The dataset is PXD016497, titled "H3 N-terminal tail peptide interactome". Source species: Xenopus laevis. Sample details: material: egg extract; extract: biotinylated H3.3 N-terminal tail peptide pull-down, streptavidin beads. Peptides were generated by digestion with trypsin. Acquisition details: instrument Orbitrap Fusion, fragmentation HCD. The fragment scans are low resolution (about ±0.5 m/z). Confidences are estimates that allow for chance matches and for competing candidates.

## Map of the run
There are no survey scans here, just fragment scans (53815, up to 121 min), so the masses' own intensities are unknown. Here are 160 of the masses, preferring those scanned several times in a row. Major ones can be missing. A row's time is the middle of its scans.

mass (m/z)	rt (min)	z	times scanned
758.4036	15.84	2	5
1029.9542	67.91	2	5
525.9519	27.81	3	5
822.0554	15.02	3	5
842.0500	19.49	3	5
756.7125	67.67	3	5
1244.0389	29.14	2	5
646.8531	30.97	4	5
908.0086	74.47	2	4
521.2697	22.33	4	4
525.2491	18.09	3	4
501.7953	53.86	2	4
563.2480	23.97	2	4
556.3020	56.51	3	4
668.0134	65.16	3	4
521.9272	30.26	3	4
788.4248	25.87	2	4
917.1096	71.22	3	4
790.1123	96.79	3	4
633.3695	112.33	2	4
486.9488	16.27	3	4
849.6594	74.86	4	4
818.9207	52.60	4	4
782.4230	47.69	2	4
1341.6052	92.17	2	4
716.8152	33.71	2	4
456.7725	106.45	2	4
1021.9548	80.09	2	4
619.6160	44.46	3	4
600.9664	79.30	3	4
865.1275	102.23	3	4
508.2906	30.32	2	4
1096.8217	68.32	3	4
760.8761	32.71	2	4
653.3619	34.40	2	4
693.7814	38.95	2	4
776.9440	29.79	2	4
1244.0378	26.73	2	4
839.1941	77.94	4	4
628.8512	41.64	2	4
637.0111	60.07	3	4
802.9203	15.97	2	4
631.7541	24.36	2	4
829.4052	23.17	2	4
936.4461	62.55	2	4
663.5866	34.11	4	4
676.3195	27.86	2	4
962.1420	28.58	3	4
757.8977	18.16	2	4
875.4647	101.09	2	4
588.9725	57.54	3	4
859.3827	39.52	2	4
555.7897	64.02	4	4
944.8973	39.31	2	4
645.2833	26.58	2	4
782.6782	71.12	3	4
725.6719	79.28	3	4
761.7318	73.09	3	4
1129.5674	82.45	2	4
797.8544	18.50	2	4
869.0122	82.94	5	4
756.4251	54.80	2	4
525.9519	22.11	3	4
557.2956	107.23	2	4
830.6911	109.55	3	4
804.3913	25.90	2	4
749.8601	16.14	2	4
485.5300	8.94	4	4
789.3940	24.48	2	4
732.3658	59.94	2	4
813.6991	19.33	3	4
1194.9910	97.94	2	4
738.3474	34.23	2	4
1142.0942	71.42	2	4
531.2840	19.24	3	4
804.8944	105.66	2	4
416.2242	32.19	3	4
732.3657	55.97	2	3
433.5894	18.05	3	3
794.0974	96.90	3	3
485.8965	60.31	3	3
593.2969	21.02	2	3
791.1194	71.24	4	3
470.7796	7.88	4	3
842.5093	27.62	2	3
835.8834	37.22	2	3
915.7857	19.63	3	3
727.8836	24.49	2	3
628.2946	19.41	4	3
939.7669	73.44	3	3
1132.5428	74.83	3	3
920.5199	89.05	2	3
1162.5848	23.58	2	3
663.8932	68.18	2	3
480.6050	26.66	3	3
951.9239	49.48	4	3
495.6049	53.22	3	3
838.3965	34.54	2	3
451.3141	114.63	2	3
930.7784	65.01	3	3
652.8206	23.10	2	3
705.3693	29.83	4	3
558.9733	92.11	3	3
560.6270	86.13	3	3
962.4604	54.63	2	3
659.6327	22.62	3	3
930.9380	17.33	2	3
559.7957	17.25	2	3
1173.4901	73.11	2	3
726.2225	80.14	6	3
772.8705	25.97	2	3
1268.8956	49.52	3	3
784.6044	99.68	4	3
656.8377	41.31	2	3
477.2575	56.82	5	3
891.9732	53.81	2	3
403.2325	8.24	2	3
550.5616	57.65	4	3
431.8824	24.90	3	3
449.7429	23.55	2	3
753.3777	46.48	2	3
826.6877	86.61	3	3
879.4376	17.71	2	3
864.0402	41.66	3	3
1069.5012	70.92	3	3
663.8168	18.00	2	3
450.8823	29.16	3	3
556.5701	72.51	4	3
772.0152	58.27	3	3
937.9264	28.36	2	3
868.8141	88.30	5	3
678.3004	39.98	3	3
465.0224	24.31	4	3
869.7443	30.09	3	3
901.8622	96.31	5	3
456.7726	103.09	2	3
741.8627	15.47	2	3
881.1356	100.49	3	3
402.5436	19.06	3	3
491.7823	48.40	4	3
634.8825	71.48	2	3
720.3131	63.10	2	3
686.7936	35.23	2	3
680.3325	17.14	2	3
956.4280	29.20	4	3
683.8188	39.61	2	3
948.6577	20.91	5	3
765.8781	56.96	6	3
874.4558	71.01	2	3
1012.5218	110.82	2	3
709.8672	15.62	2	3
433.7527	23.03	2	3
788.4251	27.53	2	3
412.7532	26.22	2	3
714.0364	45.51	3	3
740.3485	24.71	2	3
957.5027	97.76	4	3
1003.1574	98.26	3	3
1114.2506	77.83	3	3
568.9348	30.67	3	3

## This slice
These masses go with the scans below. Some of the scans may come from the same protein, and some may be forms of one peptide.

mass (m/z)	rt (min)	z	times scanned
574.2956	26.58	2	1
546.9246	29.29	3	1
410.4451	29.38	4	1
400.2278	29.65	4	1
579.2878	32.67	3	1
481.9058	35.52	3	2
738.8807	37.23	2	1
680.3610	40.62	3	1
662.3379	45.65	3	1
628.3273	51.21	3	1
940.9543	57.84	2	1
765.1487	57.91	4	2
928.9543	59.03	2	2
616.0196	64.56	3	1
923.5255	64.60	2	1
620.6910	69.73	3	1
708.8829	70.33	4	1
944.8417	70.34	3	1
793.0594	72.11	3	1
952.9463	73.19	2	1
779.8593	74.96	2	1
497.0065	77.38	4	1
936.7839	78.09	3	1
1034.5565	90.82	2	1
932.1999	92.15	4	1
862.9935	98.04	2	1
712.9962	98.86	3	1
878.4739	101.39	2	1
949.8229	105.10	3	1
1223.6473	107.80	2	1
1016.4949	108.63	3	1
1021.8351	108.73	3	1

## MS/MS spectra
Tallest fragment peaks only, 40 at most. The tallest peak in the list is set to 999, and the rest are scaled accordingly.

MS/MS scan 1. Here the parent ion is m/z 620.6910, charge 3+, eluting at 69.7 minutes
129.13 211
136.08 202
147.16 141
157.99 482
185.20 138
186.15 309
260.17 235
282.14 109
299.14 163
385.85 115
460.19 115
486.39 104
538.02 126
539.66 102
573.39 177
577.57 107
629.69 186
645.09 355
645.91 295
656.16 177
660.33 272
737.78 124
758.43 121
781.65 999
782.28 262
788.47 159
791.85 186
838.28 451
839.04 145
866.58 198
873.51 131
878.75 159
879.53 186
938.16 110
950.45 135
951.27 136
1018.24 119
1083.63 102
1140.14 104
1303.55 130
Ion assignments: y1-H2O at 129.13, immonium Y at 136.08, y1 at 147.16, a2 at 157.99, b2 at 186.15, y2 at 260.17, b3-NH3 at 282.14, b3 at 299.14, y5 at 573.39, y11++ at 645.09, y13++ at 737.78, y14++ at 781.65, b15-H2O++ at 791.85, y15++ at 838.28, y16++ at 873.51
Suggested sequence: NALSADLRSPVYVTILK
P(correct): 99%
Next best: none close

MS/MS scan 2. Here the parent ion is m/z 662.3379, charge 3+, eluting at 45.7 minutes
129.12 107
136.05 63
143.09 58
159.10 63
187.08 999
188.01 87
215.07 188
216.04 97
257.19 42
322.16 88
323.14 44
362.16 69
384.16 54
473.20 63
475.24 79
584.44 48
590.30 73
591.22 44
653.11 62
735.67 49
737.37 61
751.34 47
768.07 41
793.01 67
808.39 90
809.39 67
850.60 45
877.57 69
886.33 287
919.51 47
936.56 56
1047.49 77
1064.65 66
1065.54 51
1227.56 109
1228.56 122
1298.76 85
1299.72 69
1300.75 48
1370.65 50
Ion assignments: y1-H2O or y2-H2O++ at 129.12, immonium Y at 136.05, a2 at 187.08, b2 at 215.07, y2-H2O at 257.19, y3 at 362.16, y4 at 475.24, y5 at 590.30, y6 at 737.37, y14++ at 793.01, y7 at 808.39, y15++ at 850.60, y16++ at 886.33, y8-NH3 at 919.51, y8 at 936.56, y9-NH3 at 1047.49, y9 at 1064.65, y9 isotope at 1065.54, y10 at 1227.56, y11 at 1298.76, y11 isotope at 1299.72
Suggested sequence: TIADSQAAYQQAFDISKK
P(correct): 99%
Next best: none close

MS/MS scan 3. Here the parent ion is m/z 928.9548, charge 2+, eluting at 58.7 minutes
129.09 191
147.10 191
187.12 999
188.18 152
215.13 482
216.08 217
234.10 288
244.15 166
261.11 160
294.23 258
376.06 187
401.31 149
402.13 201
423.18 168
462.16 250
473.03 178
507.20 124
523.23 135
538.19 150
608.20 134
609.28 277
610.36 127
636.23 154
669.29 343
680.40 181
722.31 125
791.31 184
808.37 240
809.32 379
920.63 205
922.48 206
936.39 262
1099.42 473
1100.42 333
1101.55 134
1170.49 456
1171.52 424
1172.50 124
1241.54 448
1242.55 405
Relative to scan 2, this peptide measures about 128.10 Da lighter. The peaks in common include scan 2's b2. Moved by the same mass: scan 2's y3 to 234.10 (y2 here), y5 to 462.16 (y4 here), y6 to 609.28 (y5 here), y7 to 680.40 (y6 here), y8 to 808.37 (y7 here).
Ion assignments: y1-H2O at 129.09, y1 at 147.10, a2 at 187.12, b2 at 215.13, y2 at 234.10, b4 at 401.31, y4 at 462.16, y5 at 609.28, y5 isotope at 610.36, b7-H2O at 669.29, y6 at 680.40, y7-NH3 at 791.31, y7 at 808.37, y8 at 936.39, y9 at 1099.42, y9 isotope at 1100.42, y10 at 1170.49, y10 isotope at 1171.52, y11 at 1241.54, y11 isotope at 1242.55
Suggested sequence: TIADSQAAYQQAFDISK
P(correct): 99%
Next best: none close

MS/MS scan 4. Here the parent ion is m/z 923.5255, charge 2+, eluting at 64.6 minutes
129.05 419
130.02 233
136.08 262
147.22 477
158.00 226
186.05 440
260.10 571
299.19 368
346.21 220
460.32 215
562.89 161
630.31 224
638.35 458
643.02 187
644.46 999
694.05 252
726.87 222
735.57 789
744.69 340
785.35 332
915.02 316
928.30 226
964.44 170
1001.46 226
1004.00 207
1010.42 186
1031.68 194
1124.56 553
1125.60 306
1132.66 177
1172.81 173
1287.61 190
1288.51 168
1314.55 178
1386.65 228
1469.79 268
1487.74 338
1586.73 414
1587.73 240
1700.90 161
Ion assignments: y1-H2O at 129.05, immonium Y at 136.08, y1 at 147.22, a2 at 158.00, b2 at 186.05, y2 at 260.10, b3 at 299.19, y4 at 460.32, b11++ at 562.89, y11++ at 638.35, b12++ at 644.46, b13++ at 694.05, b14++ at 744.69, b9 at 928.30, b11 at 1124.56, b11 isotope at 1125.60, b12 at 1287.61, b12 isotope at 1288.51, b13 at 1386.65, b14-H2O at 1469.79, b14 at 1487.74, b15 at 1586.73, b15 isotope at 1587.73
Suggested sequence: NALSADLRSPVYVTVLK
P(correct): 99%
Next best: none close

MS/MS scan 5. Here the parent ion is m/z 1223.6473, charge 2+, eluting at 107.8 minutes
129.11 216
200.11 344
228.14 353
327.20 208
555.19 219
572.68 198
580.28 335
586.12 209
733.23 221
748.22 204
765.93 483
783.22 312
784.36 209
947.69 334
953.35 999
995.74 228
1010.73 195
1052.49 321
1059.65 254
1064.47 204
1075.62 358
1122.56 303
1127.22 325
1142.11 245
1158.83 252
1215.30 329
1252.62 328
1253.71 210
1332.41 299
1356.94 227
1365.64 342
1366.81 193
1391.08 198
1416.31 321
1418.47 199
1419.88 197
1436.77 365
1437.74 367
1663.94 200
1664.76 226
Ion assignments: y1-H2O at 129.11, a2 at 200.11, b2 at 228.14, b3 at 327.20, y5-H2O at 586.12, y6 at 733.23, b8 at 783.22, y8 at 953.35, b10 at 1010.73, y9 at 1052.49, b11-NH3 at 1064.47, y11 at 1252.62, y11 isotope at 1253.71, y12 at 1365.64, y12 isotope at 1366.81, y13 at 1436.77, y13 isotope at 1437.74, y15 at 1663.94, y15 isotope at 1664.76
Suggested sequence: NLVGADNVNLALSLVGYESELQK
P(correct): 90%
Next best: none close

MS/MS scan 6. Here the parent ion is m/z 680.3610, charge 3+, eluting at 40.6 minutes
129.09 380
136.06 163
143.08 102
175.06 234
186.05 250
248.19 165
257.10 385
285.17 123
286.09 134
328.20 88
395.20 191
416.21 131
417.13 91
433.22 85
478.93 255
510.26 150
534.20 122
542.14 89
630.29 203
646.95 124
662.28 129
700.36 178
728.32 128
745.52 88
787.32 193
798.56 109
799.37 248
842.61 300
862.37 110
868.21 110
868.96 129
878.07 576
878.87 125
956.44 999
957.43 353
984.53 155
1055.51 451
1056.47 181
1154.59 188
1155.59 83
Ion assignments: b2 at 129.09, y1 at 175.06, b3 at 186.05, a4 at 257.10, b4 or y2-H2O at 285.17, y2-NH3 at 286.09, y3 at 416.21, y8++ at 478.93, b12++ at 542.14, y5 at 630.29, y6-NH3 at 728.32, y14++ at 799.37, y15++ at 842.61, b18++ or y16-H2O++ at 868.96, y16++ at 878.07, y8 at 956.44, y8 isotope at 957.43, b11 or y19++ at 984.53, y9 at 1055.51, y9 isotope at 1056.47, y10 at 1154.59, y10 isotope at 1155.59
Suggested sequence: AGGVASGFTHVVPNDVDIKR
P(correct): 99%
Next best: none close

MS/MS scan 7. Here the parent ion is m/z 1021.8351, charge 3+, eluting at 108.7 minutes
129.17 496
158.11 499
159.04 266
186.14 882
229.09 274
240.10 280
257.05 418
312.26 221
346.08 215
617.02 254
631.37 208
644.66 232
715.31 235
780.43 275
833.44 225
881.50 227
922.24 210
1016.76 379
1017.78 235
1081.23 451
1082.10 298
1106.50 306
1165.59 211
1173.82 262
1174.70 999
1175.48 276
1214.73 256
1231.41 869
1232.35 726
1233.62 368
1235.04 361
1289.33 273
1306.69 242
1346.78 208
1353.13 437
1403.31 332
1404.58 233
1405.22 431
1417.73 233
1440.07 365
Ion assignments: y1-H2O or b3++ at 129.17, a2 at 158.11, b2 at 186.14, a3 at 229.09, b3-NH3 at 240.10, b3 at 257.05, b7 at 715.31, y7 at 881.50, y22++ at 1231.41, y11 at 1233.62, y23++ at 1289.33, b25-H2O++ at 1306.69, y25++ at 1404.58, y26++ at 1440.07
Suggested sequence: NAATEDLWESLEQASGKPIAAVM[Oxidation]NSWTK
P(correct): 90%
Next best: none close

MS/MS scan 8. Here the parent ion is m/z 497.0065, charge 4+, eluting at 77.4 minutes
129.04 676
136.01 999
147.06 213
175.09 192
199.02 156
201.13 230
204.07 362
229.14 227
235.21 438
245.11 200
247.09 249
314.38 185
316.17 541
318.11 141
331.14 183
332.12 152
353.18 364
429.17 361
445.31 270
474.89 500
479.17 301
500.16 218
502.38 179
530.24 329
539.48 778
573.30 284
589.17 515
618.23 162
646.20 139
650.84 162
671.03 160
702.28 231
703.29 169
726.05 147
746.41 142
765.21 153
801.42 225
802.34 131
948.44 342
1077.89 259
Ion assignments: y1-H2O at 129.04, immonium Y at 136.01, y1 at 147.06, y2 at 204.07, b2 at 245.11, b3 at 316.17, b4-H2O at 429.17, y4 at 445.31, y8++ at 474.89, b5-H2O at 500.16, y9++ at 539.48, y5 at 573.30, y10++ at 589.17, a6 at 618.23, b6 at 646.20, y6 at 702.28, y7 at 801.42, y7 isotope at 802.34, y8 at 948.44
Suggested sequence: EDAMAQYVEFVEKLKGK
P(correct): 99%
Next best: none close

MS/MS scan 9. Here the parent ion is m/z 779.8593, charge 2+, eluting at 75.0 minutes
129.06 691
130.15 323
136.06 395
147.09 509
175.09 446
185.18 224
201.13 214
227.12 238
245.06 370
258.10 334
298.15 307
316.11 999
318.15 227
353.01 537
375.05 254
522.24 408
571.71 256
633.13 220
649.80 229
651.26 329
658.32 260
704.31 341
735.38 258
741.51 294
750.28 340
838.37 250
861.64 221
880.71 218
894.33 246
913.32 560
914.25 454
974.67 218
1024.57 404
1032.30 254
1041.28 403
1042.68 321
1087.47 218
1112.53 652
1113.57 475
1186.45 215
Relative to scan 8, this peptide measures about 426.29 Da lighter. The peaks in common include scan 8's b2, b3 and y1. Shifted by that mass: that scan's y7 to 375.05 (y3 here), y8 to 522.24 (y4 here).
Ion assignments: y1-H2O at 129.06, immonium Y at 136.06, y1 at 147.09, b2-H2O at 227.12, b2 at 245.06, y2-H2O at 258.10, b3-H2O at 298.15, b3 at 316.11, y3 at 375.05, y4 at 522.24, y5 at 651.26, y11++ at 658.32, y6 at 750.28, y7 at 913.32, y8 at 1041.28, y9 at 1112.53, y9 isotope at 1113.57
Suggested sequence: EDAMAQYVEFVEK
P(correct): 99%
Next best: none close

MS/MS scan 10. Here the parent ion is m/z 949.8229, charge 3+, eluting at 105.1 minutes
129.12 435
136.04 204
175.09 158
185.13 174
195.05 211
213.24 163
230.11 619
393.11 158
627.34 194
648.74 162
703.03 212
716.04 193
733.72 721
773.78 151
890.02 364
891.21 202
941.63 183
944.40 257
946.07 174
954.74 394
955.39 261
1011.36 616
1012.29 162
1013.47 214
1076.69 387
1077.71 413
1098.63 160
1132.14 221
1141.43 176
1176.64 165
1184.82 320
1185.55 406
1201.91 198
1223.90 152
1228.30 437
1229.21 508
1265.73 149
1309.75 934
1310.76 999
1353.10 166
Ion assignments: immonium Y at 136.04, y1 at 175.09, y3++ at 195.05, b2 at 230.11, b3 at 393.11, y13++ at 733.72, y16++ at 890.02, y17++ at 954.74, y18++ at 1011.36, y19++ at 1076.69, y20-H2O++ at 1132.14, y20++ at 1141.43, y21++ at 1184.82, y22++ at 1228.30, y23++ at 1309.75
Suggested sequence: TQYSSEMLESLLPGIRDLSLQPVDR
P(correct): 90%
Next best: none close

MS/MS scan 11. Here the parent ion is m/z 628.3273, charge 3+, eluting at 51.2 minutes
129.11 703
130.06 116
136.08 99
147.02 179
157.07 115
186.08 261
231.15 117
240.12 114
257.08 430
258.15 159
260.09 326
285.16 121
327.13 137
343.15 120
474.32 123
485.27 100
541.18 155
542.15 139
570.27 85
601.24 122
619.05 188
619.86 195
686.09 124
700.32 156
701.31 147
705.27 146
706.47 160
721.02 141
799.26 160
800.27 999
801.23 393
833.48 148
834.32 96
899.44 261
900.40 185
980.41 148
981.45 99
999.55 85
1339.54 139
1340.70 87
Compared with scan 6, this peptide measures about 156.10 Da lighter. The peaks in common include scan 6's b2 and b3. Moved by the same mass, divided by the ion's charge: scan 6's y3 to 260.09 (y2 here), y5 to 474.32 (y4 here), y8 to 800.27 (y7 here), y9 to 899.44 (y8 here), y14++ to 721.02 (y13++ here).
Ion assignments: b2 at 129.11, y1 at 147.02, b3 at 186.08, a4 at 257.08, y2 at 260.09, b4 at 285.16, y4 at 474.32, y11++ at 619.05, b15++ at 705.27, y13++ at 721.02, y7 at 800.27, y7 isotope at 801.23, y8 at 899.44, y8 isotope at 900.40
Suggested sequence: AGGVASGFTHVVPNDVDIK
P(correct): 99%
Next best: none close

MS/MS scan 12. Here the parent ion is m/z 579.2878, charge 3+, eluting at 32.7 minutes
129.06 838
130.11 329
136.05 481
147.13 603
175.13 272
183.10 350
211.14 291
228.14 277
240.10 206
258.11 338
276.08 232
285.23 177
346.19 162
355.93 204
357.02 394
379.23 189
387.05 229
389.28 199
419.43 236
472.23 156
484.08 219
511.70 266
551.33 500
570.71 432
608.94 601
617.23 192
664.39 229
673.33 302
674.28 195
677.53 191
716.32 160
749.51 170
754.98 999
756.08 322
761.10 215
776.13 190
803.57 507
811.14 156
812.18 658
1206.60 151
Ion assignments: y1-H2O at 129.06, immonium Y at 136.05, y1 at 147.13, b2-NH3 at 211.14, b2 at 228.14, y2 at 276.08, y3 at 389.28, y9++ at 551.33, y10++ at 608.94, b5-H2O at 617.23, y11-H2O++ or a6 at 664.39, y11++ at 673.33, y12++ at 754.98, y13++ at 812.18
Suggested sequence: LNYEDGREEQLLEK
P(correct): 99%
Next best: none close

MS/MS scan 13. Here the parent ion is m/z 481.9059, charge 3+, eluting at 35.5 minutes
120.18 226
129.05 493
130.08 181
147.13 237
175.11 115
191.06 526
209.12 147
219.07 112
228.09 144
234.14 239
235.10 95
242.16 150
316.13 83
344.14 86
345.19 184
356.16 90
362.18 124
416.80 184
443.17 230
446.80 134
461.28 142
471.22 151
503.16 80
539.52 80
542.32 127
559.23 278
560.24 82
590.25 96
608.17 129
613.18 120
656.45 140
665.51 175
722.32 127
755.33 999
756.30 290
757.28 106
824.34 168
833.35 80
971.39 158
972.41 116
Ion assignments: immonium F at 120.18, y1 at 175.11, a2 at 191.06, b2 at 219.07, b6++ at 345.19, b8++ at 443.17, y8++ at 446.80, y5-NH3 at 542.32, y5 at 559.23, y5 isotope at 560.24, y11++ at 613.18, y7 at 755.33, y7 isotope at 756.30
Suggested sequence: AFFDAHPVPSAER
P(correct): 98%
Next best: none close

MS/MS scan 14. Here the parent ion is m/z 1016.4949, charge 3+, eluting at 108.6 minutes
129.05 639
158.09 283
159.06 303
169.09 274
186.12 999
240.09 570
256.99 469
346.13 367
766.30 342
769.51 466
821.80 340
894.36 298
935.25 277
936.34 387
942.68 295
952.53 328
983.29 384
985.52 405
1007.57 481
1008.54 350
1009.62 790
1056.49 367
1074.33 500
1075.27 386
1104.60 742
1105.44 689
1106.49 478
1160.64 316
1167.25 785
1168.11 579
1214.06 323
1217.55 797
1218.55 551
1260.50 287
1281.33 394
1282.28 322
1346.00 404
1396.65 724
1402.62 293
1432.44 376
Against scan 7, the neutral mass is about 16.02 Da lighter. The peaks in common include scan 7's b2 and b3. Shifted by that mass, divided by the ion's charge: that scan's y11 to 1217.55, y23++ to 1281.33, y25++ to 1396.65.
Ion assignments: y1-H2O or b3++ at 129.05, a2 at 158.09, immonium W at 159.06, b2-NH3 at 169.09, b2 at 186.12, b3 at 256.99, y6 at 766.30, y8 at 936.34, y9 at 1007.57, y9 isotope at 1008.54, y19++ at 1009.62, b20++ at 1056.49, y20++ at 1074.33, y21++ at 1167.25, y11 at 1217.55, y11 isotope at 1218.55, y23++ at 1281.33, y24++ or y12 at 1346.00, y25++ at 1396.65, y13 at 1402.62
Suggested sequence: NAATEDLWESLEQASGKPIAAVMNSWTK
P(correct): 90%
Next best: none close

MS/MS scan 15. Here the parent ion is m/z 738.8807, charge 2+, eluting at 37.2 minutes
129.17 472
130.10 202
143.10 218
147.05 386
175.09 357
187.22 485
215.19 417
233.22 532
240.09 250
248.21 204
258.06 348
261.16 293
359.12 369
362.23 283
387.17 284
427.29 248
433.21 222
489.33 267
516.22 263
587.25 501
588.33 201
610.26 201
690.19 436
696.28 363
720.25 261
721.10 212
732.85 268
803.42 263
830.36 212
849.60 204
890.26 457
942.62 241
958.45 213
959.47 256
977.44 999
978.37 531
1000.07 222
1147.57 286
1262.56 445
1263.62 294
Ion assignments: y1 at 147.05, a2 at 187.22, b2 at 215.19, y2-NH3 at 258.06, a4 at 359.12, y3 at 362.23, b4 at 387.17, y4 at 433.21, y9++ at 489.33, b6 at 587.25, b6 isotope at 588.33, y6 at 690.19, y7 at 803.42, y8 at 890.26, y9-H2O at 959.47, y9 at 977.44, y9 isotope at 978.37, y11 at 1147.57, y12 at 1262.56, y12 isotope at 1263.62
Suggested sequence: ITDGLSSLQEASQK
P(correct): 99%
Next best: none close

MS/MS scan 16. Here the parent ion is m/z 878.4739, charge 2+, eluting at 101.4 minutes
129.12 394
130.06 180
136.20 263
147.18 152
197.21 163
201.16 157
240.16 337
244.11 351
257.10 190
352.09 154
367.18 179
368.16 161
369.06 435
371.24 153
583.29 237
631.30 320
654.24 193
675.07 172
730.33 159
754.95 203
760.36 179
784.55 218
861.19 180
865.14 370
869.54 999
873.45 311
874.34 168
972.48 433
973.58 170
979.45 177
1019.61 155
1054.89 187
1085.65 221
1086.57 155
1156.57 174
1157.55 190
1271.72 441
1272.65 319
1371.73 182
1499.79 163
Ion assignments: y1-H2O at 129.12, y1 at 147.18, b2-NH3 at 240.16, b2 at 257.10, b3-NH3 at 369.06, y3-H2O at 371.24, b5-NH3 at 583.29, y5 at 631.30, b6-NH3 at 654.24, y6 at 760.36, p-H2O++ at 869.54, y7 at 873.45, y7 isotope at 874.34, y8 at 972.48, y8 isotope at 973.58, b9-NH3 at 979.45, y9 at 1085.65, y9 isotope at 1086.57, y10 at 1156.57, y11 at 1271.72, y11 isotope at 1272.65, y13 at 1499.79
Suggested sequence: QQEVDALVLELEELK
P(correct): 99%
Next best: none close

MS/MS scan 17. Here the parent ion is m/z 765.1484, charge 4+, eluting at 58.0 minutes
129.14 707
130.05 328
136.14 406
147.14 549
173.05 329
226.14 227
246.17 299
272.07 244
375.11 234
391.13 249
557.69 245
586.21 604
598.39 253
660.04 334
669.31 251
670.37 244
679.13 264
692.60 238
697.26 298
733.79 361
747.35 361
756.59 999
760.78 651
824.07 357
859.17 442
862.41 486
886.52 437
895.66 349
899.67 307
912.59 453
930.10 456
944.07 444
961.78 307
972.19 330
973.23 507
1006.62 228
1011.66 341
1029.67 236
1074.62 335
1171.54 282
Ion assignments: y1-H2O at 129.14, immonium Y at 136.14, y1 at 147.14, y2 at 246.17, b2 at 272.07, y3 at 375.11, b10++ at 557.69, b7 at 756.59, p-H2O++++ at 760.78, b15++ or b22+++ at 862.41, b16++ at 944.07, y9 at 1074.62, y10 at 1171.54
Suggested sequence: DRVALSNMNLIDRKPYPEDENLVEVK
P(correct): 90%
Next best: none close

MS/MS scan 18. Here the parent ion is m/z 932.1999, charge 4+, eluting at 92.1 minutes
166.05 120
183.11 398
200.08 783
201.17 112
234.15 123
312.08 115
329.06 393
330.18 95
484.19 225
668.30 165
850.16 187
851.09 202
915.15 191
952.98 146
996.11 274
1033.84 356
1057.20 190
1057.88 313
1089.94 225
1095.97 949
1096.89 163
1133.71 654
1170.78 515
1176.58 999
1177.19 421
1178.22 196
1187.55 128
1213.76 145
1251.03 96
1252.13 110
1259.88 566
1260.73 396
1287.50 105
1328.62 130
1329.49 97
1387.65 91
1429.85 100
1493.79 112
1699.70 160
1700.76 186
Ion assignments: b2-NH3 at 183.11, b2 at 200.08, y2 at 234.15, b3-NH3 at 312.08, b3 at 329.06, y4 at 484.19, y6 at 668.30, y25+++ at 915.15, y26+++ at 952.98, y27+++ at 996.11, y28+++ at 1033.84, y29+++ at 1057.20, y20++ at 1089.94, y30+++ at 1095.97, b22++ at 1170.78, y32+++ at 1176.58, y23-NH3++ or y23-H2O++ at 1251.03, y23++ at 1259.88, y11 or b12-H2O at 1287.50, y24++ at 1328.62, y15 at 1699.70, y15 isotope at 1700.76
Suggested sequence: AQELDALENSHPIEVSVGHPSEVDEIFDAISYSK
P(correct): 99%
Next best: none close

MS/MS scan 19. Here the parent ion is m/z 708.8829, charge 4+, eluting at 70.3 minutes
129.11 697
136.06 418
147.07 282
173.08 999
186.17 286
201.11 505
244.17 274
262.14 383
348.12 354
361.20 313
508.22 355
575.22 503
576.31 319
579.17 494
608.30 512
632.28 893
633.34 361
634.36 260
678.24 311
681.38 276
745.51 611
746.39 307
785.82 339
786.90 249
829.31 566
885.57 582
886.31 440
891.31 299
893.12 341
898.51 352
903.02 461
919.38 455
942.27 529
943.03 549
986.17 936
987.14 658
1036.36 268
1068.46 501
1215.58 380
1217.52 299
Ion assignments: y1-H2O at 129.11, y1 at 147.07, y4 at 348.12, y7 at 575.22, y8 at 632.28, y8 isotope at 633.34, b12++ at 681.38, y9 at 745.51, y9 isotope at 746.39, b24+++ at 829.31, y20++ at 986.17
Suggested sequence: KVLSFSLSEDVRPQDTVSVIGGVAGGSK
P(correct): 90%
Next best: none close

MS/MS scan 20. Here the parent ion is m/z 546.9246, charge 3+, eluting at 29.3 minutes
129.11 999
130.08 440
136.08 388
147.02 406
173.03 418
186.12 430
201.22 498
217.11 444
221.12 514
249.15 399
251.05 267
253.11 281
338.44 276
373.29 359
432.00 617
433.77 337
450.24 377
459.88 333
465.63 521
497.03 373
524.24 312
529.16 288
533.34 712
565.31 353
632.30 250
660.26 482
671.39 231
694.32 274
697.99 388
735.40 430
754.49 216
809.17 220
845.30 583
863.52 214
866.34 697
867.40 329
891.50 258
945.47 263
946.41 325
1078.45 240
Ion assignments: y1-H2O at 129.11, immonium Y at 136.08, y1 at 147.02, a2 at 217.11, b4++ at 249.15, y7++ at 433.77, y3 at 450.24, y11+++ at 465.63, b4 at 497.03, b9-H2O++ or b9-NH3++ at 529.16, y4 at 565.31, a5 at 632.30, b5 at 660.26, y5 at 694.32, y11++ at 697.99, y12++ at 754.49, y7 at 866.34, y7 isotope at 867.40, b8 at 945.47
Suggested sequence: MLHDYIGDEDFRK
P(correct): 99%
Next best: none close

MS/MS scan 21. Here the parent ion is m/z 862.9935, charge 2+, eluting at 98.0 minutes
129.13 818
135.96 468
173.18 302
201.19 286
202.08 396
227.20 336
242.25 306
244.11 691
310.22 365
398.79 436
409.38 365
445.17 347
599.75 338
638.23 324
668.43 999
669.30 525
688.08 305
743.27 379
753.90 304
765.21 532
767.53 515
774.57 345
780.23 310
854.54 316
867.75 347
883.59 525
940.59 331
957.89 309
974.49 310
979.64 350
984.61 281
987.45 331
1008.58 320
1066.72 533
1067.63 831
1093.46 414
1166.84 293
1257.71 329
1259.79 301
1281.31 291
Ion assignments: y1-H2O at 129.13, b2 at 202.08, y2-H2O at 242.25, b4 at 445.17, y6 at 668.43, y6 isotope at 669.30, y7 at 767.53, y9 at 979.64, y10 at 1066.72
Suggested sequence: NSDQDVSLVVPLVVLK
P(correct): 90%
Next best: none close

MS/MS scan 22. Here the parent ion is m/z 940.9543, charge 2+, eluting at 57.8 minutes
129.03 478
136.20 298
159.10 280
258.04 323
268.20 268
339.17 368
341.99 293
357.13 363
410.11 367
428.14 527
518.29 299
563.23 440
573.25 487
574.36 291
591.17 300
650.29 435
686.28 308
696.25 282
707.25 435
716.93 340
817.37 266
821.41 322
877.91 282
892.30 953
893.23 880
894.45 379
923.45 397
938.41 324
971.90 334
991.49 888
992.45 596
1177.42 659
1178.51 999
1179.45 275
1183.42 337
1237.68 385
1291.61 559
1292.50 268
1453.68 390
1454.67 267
Ion assignments: y1-H2O at 129.03, immonium Y at 136.20, immonium W at 159.10, a3 at 258.04, b3-H2O at 268.20, b4-H2O at 339.17, b4 at 357.13, b5-H2O at 410.11, b5 at 428.14, y5 at 563.23, b6-H2O at 573.25, b6 at 591.17, y6 at 650.29, b7-H2O at 686.28, y7 at 707.25, y8-H2O at 817.37, y9 at 892.30, y10 at 991.49, y10 isotope at 992.45, y11 at 1177.42, y13 at 1453.68, y13 isotope at 1454.67
Suggested sequence: TPSAAYLWVGQGSTDAEK
P(correct): 99%
Next best: none close

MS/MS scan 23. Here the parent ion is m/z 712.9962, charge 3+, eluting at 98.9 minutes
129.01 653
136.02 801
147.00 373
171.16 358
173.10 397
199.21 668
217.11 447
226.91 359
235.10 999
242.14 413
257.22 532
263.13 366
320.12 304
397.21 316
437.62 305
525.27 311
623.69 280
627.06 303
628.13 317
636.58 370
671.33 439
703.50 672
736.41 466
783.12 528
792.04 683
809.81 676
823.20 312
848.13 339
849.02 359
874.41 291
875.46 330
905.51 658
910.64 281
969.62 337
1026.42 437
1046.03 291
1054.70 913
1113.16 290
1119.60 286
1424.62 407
Ion assignments: y1-H2O at 129.01, immonium Y at 136.02, y1 at 147.00, y3++ at 199.21, a2 at 235.10, y2-H2O at 242.14, b2 at 263.13, b3 at 320.12, y3 at 397.21, y4 at 525.27
Suggested sequence: DFGVFFDDDYNYLQHLK picked at isotope +1
P(correct): 85%
Next best: none close

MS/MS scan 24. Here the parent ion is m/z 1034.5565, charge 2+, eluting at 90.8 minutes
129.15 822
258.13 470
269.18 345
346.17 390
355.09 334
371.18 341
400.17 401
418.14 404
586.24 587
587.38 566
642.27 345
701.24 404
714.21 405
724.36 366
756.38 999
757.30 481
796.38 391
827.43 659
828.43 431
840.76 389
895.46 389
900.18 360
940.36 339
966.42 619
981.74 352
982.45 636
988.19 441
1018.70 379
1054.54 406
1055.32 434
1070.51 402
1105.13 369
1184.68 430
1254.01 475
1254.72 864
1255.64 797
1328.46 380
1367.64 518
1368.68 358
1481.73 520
Ion assignments: y3 at 346.17, b7 at 701.24, y7 at 756.38, y7 isotope at 757.30, b8-H2O at 796.38, y8 at 827.43, y8 isotope at 828.43, y12 at 1254.72, y12 isotope at 1255.64, y13 at 1367.64, y13 isotope at 1368.68
Suggested sequence: AAWDSGLIANEIAPVTIAQK
P(correct): 90%
Next best: none close

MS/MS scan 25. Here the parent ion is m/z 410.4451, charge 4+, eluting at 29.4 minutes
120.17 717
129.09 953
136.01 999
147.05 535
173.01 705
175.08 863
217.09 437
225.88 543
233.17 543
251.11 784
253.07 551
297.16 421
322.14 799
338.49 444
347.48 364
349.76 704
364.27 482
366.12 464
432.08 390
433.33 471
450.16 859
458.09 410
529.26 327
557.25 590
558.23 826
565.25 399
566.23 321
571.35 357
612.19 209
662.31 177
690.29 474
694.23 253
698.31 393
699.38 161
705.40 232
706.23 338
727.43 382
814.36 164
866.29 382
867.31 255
The same neutral mass as scan 20, in a different charge state and at about the same time. Shared peaks include that scan's y1, y3, y4, y5, y7 and y11++.
Ion assignments: immonium F at 120.17, y1-H2O at 129.09, immonium Y at 136.01, y1 at 147.05, a2 at 217.09, y3 at 450.16, y4 at 565.25, y5 at 694.23, y11++ at 698.31, y7 at 866.29, y7 isotope at 867.31
Suggested sequence: MLHDYIGDEDFRK
P(correct): 99%
Next best: none close

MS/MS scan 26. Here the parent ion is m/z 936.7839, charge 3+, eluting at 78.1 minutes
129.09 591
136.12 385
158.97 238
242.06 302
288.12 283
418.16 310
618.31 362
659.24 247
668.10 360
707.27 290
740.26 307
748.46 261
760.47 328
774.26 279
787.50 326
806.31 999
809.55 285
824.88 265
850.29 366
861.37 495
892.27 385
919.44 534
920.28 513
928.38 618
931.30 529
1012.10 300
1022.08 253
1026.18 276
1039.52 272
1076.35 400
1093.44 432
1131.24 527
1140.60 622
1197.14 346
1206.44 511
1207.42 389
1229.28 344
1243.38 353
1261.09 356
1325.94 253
Ion assignments: b2 at 158.97, b3 at 288.12, y3 at 418.16, y5 at 618.31, y19+++ at 760.47, b7 at 787.50, y14++ at 824.88, y7 at 850.29, y18++ at 1076.35, y9 at 1093.44, y10 at 1206.44, y10 isotope at 1207.42, y21++ at 1261.09, y22++ at 1325.94
Suggested sequence: SAEELKEMQDSILKLQDTMAENER
P(correct): 99%
Next best: none close

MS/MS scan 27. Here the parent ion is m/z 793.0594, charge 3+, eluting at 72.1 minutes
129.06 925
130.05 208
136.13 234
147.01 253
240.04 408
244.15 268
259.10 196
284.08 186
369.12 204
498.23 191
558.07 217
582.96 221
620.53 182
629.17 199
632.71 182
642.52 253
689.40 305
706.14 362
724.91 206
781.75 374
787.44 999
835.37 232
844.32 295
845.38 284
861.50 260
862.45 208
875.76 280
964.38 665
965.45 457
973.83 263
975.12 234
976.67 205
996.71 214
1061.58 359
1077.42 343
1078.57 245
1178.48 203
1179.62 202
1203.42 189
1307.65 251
Ion assignments: y1-H2O at 129.06, y1 at 147.01, b2-NH3 at 240.04, b3-NH3 at 369.12, y6 at 706.14, y7 at 835.37, y15++ at 875.76, y8 at 964.38, y8 isotope at 965.45, y17++ at 996.71, y9 at 1077.42, y9 isotope at 1078.57, y10 at 1178.48
Suggested sequence: QQEELDSLKQTIEESEETLK
P(correct): 90%
Next best: none close

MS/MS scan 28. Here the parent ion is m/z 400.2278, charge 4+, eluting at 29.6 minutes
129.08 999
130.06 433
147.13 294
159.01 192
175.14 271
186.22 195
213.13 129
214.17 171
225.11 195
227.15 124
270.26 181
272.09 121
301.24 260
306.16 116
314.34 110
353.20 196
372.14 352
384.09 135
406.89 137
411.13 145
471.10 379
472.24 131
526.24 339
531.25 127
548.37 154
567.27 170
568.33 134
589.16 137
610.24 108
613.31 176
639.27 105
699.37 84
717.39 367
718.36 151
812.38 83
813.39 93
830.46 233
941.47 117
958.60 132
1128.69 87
Ion assignments: y1 at 147.13, immonium W at 159.01, b4 at 372.14, b8++ at 384.09, b6 at 526.24, y4 at 531.25, y10++ at 613.31, b7 at 639.27, y5-H2O at 699.37, y5 at 717.39, y5 isotope at 718.36, y6-H2O at 812.38, y6-NH3 at 813.39, y6 at 830.46, y7-NH3 at 941.47, y7 at 958.60, y9 at 1128.69
Suggested sequence: AGKDPGLQIWRVEK picked at isotope +1
P(correct): 99%
Next best: none close

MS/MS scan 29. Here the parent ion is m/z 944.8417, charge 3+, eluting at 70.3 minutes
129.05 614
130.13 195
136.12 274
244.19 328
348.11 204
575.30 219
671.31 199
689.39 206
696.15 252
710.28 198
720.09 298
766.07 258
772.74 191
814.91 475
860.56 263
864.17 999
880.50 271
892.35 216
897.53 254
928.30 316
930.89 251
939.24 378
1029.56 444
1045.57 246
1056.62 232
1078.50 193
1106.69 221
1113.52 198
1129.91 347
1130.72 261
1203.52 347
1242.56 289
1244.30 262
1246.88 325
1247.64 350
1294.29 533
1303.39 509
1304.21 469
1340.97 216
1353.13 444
Ion assignments: y1-H2O at 129.05, y4 at 348.11, y7 or b5 at 575.30, b22+++ at 772.74, y17++ at 814.91, y18++ at 864.17, p-H2O+++ at 939.24, y21++ at 1029.56, a10 at 1078.50, b10 at 1106.69, y13-H2O at 1113.52, y23++ or b21++ at 1129.91, y24++ at 1203.52, y25++ at 1246.88, y26-H2O++ at 1294.29, y26++ at 1303.39, y27++ at 1353.13
Suggested sequence: KVLSFSLSEDVRPQDTVSVIGGVAGGSK
P(correct): 90%
Next best: none close

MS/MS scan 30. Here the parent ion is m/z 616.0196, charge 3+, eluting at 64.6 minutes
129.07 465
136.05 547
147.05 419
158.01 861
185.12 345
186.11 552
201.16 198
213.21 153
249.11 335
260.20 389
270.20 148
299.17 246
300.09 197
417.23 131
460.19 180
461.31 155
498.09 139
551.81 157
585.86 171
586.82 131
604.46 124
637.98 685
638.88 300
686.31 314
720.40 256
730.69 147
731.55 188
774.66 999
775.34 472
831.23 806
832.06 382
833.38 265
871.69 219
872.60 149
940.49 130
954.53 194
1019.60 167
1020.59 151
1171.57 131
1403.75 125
The same neutral mass as scan 4, at another charge and at about the same time. Recurring here: that scan's b2, b3, y1, y2 and y11++.
Ion assignments: y1-H2O at 129.07, immonium Y at 136.05, y1 at 147.05, a2 at 158.01, b2 at 186.11, y2 at 260.20, b3 at 299.17, y4 or y8++ at 460.19, y11++ at 637.98, y13++ at 730.69, y14++ at 774.66, y15++ at 831.23
Suggested sequence: NALSADLRSPVYVTVLK
P(correct): 90%
Next best: none close

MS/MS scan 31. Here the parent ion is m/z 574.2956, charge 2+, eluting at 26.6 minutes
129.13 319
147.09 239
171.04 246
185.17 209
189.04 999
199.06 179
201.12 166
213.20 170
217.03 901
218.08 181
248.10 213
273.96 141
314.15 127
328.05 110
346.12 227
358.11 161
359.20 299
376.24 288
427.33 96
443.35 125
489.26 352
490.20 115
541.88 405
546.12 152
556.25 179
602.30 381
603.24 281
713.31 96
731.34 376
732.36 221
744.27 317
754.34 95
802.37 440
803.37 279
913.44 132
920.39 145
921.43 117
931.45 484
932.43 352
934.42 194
Ion assignments: y1-H2O at 129.13, y1 at 147.09, a2 at 189.04, b2-H2O at 199.06, b2 at 217.03, y2 at 248.10, b3-H2O at 328.05, b3 at 346.12, y3-H2O at 358.11, y3-NH3 at 359.20, y3 at 376.24, y4 at 489.26, y4 isotope at 490.20, b5 at 546.12, y5 at 602.30, y6 at 731.34, y6 isotope at 732.36, b7-H2O at 754.34, y7 at 802.37, y7 isotope at 803.37, y8-H2O at 913.44, y8 at 931.45, y8 isotope at 932.43
Suggested sequence: SEEAELLQTK
P(correct): 99%
Next best: none close

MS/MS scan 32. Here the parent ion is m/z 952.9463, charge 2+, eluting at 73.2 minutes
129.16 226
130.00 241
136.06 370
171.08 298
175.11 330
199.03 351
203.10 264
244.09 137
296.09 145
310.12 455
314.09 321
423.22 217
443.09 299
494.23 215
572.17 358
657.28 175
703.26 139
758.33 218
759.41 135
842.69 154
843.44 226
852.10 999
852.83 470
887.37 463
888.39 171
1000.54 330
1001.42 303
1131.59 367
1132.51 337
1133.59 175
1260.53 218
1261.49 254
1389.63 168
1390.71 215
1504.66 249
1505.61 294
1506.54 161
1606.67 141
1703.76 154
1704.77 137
Ion assignments: y1-H2O at 129.16, y1-NH3 at 130.00, immonium Y at 136.06, a2 at 175.11, b2 at 203.10, y2 at 310.12, y3 at 423.22, y4 at 494.23, y5 at 657.28, y6 at 758.33, y6 isotope at 759.41, y14++ at 852.10, y7 at 887.37, y7 isotope at 888.39, y8 at 1000.54, y9 at 1131.59, y10 at 1260.53, y11 at 1389.63, y12 at 1504.66
Suggested sequence: TTPTDEEMLETYALYK
P(correct): 99%
Next best: none close

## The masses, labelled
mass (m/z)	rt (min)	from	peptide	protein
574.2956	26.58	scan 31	SEEAELLQTK	smc2
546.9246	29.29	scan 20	MLHDYIGDEDFRK	Aminopeptidase (A4IFW8)
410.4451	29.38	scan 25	MLHDYIGDEDFRK	Aminopeptidase (A4IFW8)
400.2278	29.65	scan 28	AGKDPGLQIWRVEK picked at isotope +1	gsn.L
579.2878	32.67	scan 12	LNYEDGREEQLLEK	smc2
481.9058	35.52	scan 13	AFFDAHPVPSAER	Aminopeptidase (A4IFW8)
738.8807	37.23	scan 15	ITDGLSSLQEASQK	smc2
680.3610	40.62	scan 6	AGGVASGFTHVVPNDVDIKR	gsn.L
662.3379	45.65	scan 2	TIADSQAAYQQAFDISKK	ywhaq.S
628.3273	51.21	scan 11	AGGVASGFTHVVPNDVDIK	gsn.L
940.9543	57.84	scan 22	TPSAAYLWVGQGSTDAEK	gsn.L
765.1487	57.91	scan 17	DRVALSNMNLIDRKPYPEDENLVEVK	Aminopeptidase (A4IFW8)
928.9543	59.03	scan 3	TIADSQAAYQQAFDISK	ywhaq.S
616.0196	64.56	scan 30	NALSADLRSPVYVTVLK	Aminopeptidase (A4IFW8)
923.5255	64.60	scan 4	NALSADLRSPVYVTVLK	Aminopeptidase (A4IFW8)
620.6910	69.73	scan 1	NALSADLRSPVYVTILK	a variant or close relative of Aminopeptidase (A4IFW8)
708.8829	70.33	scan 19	KVLSFSLSEDVRPQDTVSVIGGVAGGSK	Aminopeptidase (A4IFW8)
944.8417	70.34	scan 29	KVLSFSLSEDVRPQDTVSVIGGVAGGSK	Aminopeptidase (A4IFW8)
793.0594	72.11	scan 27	QQEELDSLKQTIEESEETLK	smc2
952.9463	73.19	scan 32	TTPTDEEMLETYALYK	a variant or close relative of Acyl-CoA-binding domain-containing protein 5 (A0A974H3M6)
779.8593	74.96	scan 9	EDAMAQYVEFVEK	Acyl-CoA-binding domain-containing protein 5 (A0A974H3M6)
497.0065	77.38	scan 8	EDAMAQYVEFVEKLKGK	Acyl-CoA-binding domain-containing protein 5 (A0A974H3M6)
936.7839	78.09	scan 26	SAEELKEMQDSILKLQDTMAENER	smc2
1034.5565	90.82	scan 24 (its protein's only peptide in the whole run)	AAWDSGLIANEIAPVTIAQK	acat1-a (or a close relative) (rests on one peptide)
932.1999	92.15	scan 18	AQELDALENSHPIEVSVGHPSEVDEIFDAISYSK	Aminopeptidase (A4IFW8)
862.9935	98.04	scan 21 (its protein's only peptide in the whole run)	NSDQDVSLVVPLVVLK	cmtr1.L (rests on one peptide)
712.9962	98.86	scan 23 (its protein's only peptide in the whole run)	DFGVFFDDDYNYLQHLK picked at isotope +1	ltv1 (rests on one peptide)
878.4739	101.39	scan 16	QQEVDALVLELEELK	smc2
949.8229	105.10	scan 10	TQYSSEMLESLLPGIRDLSLQPVDR	Aminopeptidase (A4IFW8)
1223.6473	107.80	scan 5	NLVGADNVNLALSLVGYESELQK	smc2
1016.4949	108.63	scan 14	NAATEDLWESLEQASGKPIAAVMNSWTK	Aminopeptidase (A4IFW8)
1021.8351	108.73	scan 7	NAATEDLWESLEQASGKPIAAVM[Oxidation]NSWTK	Aminopeptidase (A4IFW8)

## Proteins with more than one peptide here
- Scans 1, 4, 7, 10, 13, 14, 17, 18, 19, 20, 25, 29 and 30: 9 peptides of Aminopeptidase (LOC733291, A4IFW8) or of its close relatives.
- Scans 2 and 3: 2 peptides of Tyrosine 3-monooxygenase/tryptophan 5-monooxygenase activation protein theta S homeolog (ywhaq.S, Q7ZXH6). These scans cover residues 141-158 of its 246 residues.
- Scans 5, 12, 15, 16, 26, 27 and 31: 7 peptides of Structural maintenance of chromosomes protein 2 (smc2, P50533). These scans cover residues 249-272, 356-369, 469-482, 597-619, 724-733, 742-761 and 817-831 of its 1203 residues.
- Scans 6, 11, 22 and 28: 4 peptides of Gelsolin (gsn.L, A0A8J1LI29). These scans cover residues 45-58, 152-171 and 586-603 of its 769 residues.
- Scans 8, 9 and 32: 3 peptides of Acyl-CoA-binding domain-containing protein 5 (XELAEV_18044325mg, A0A974H3M6) or of its close relatives.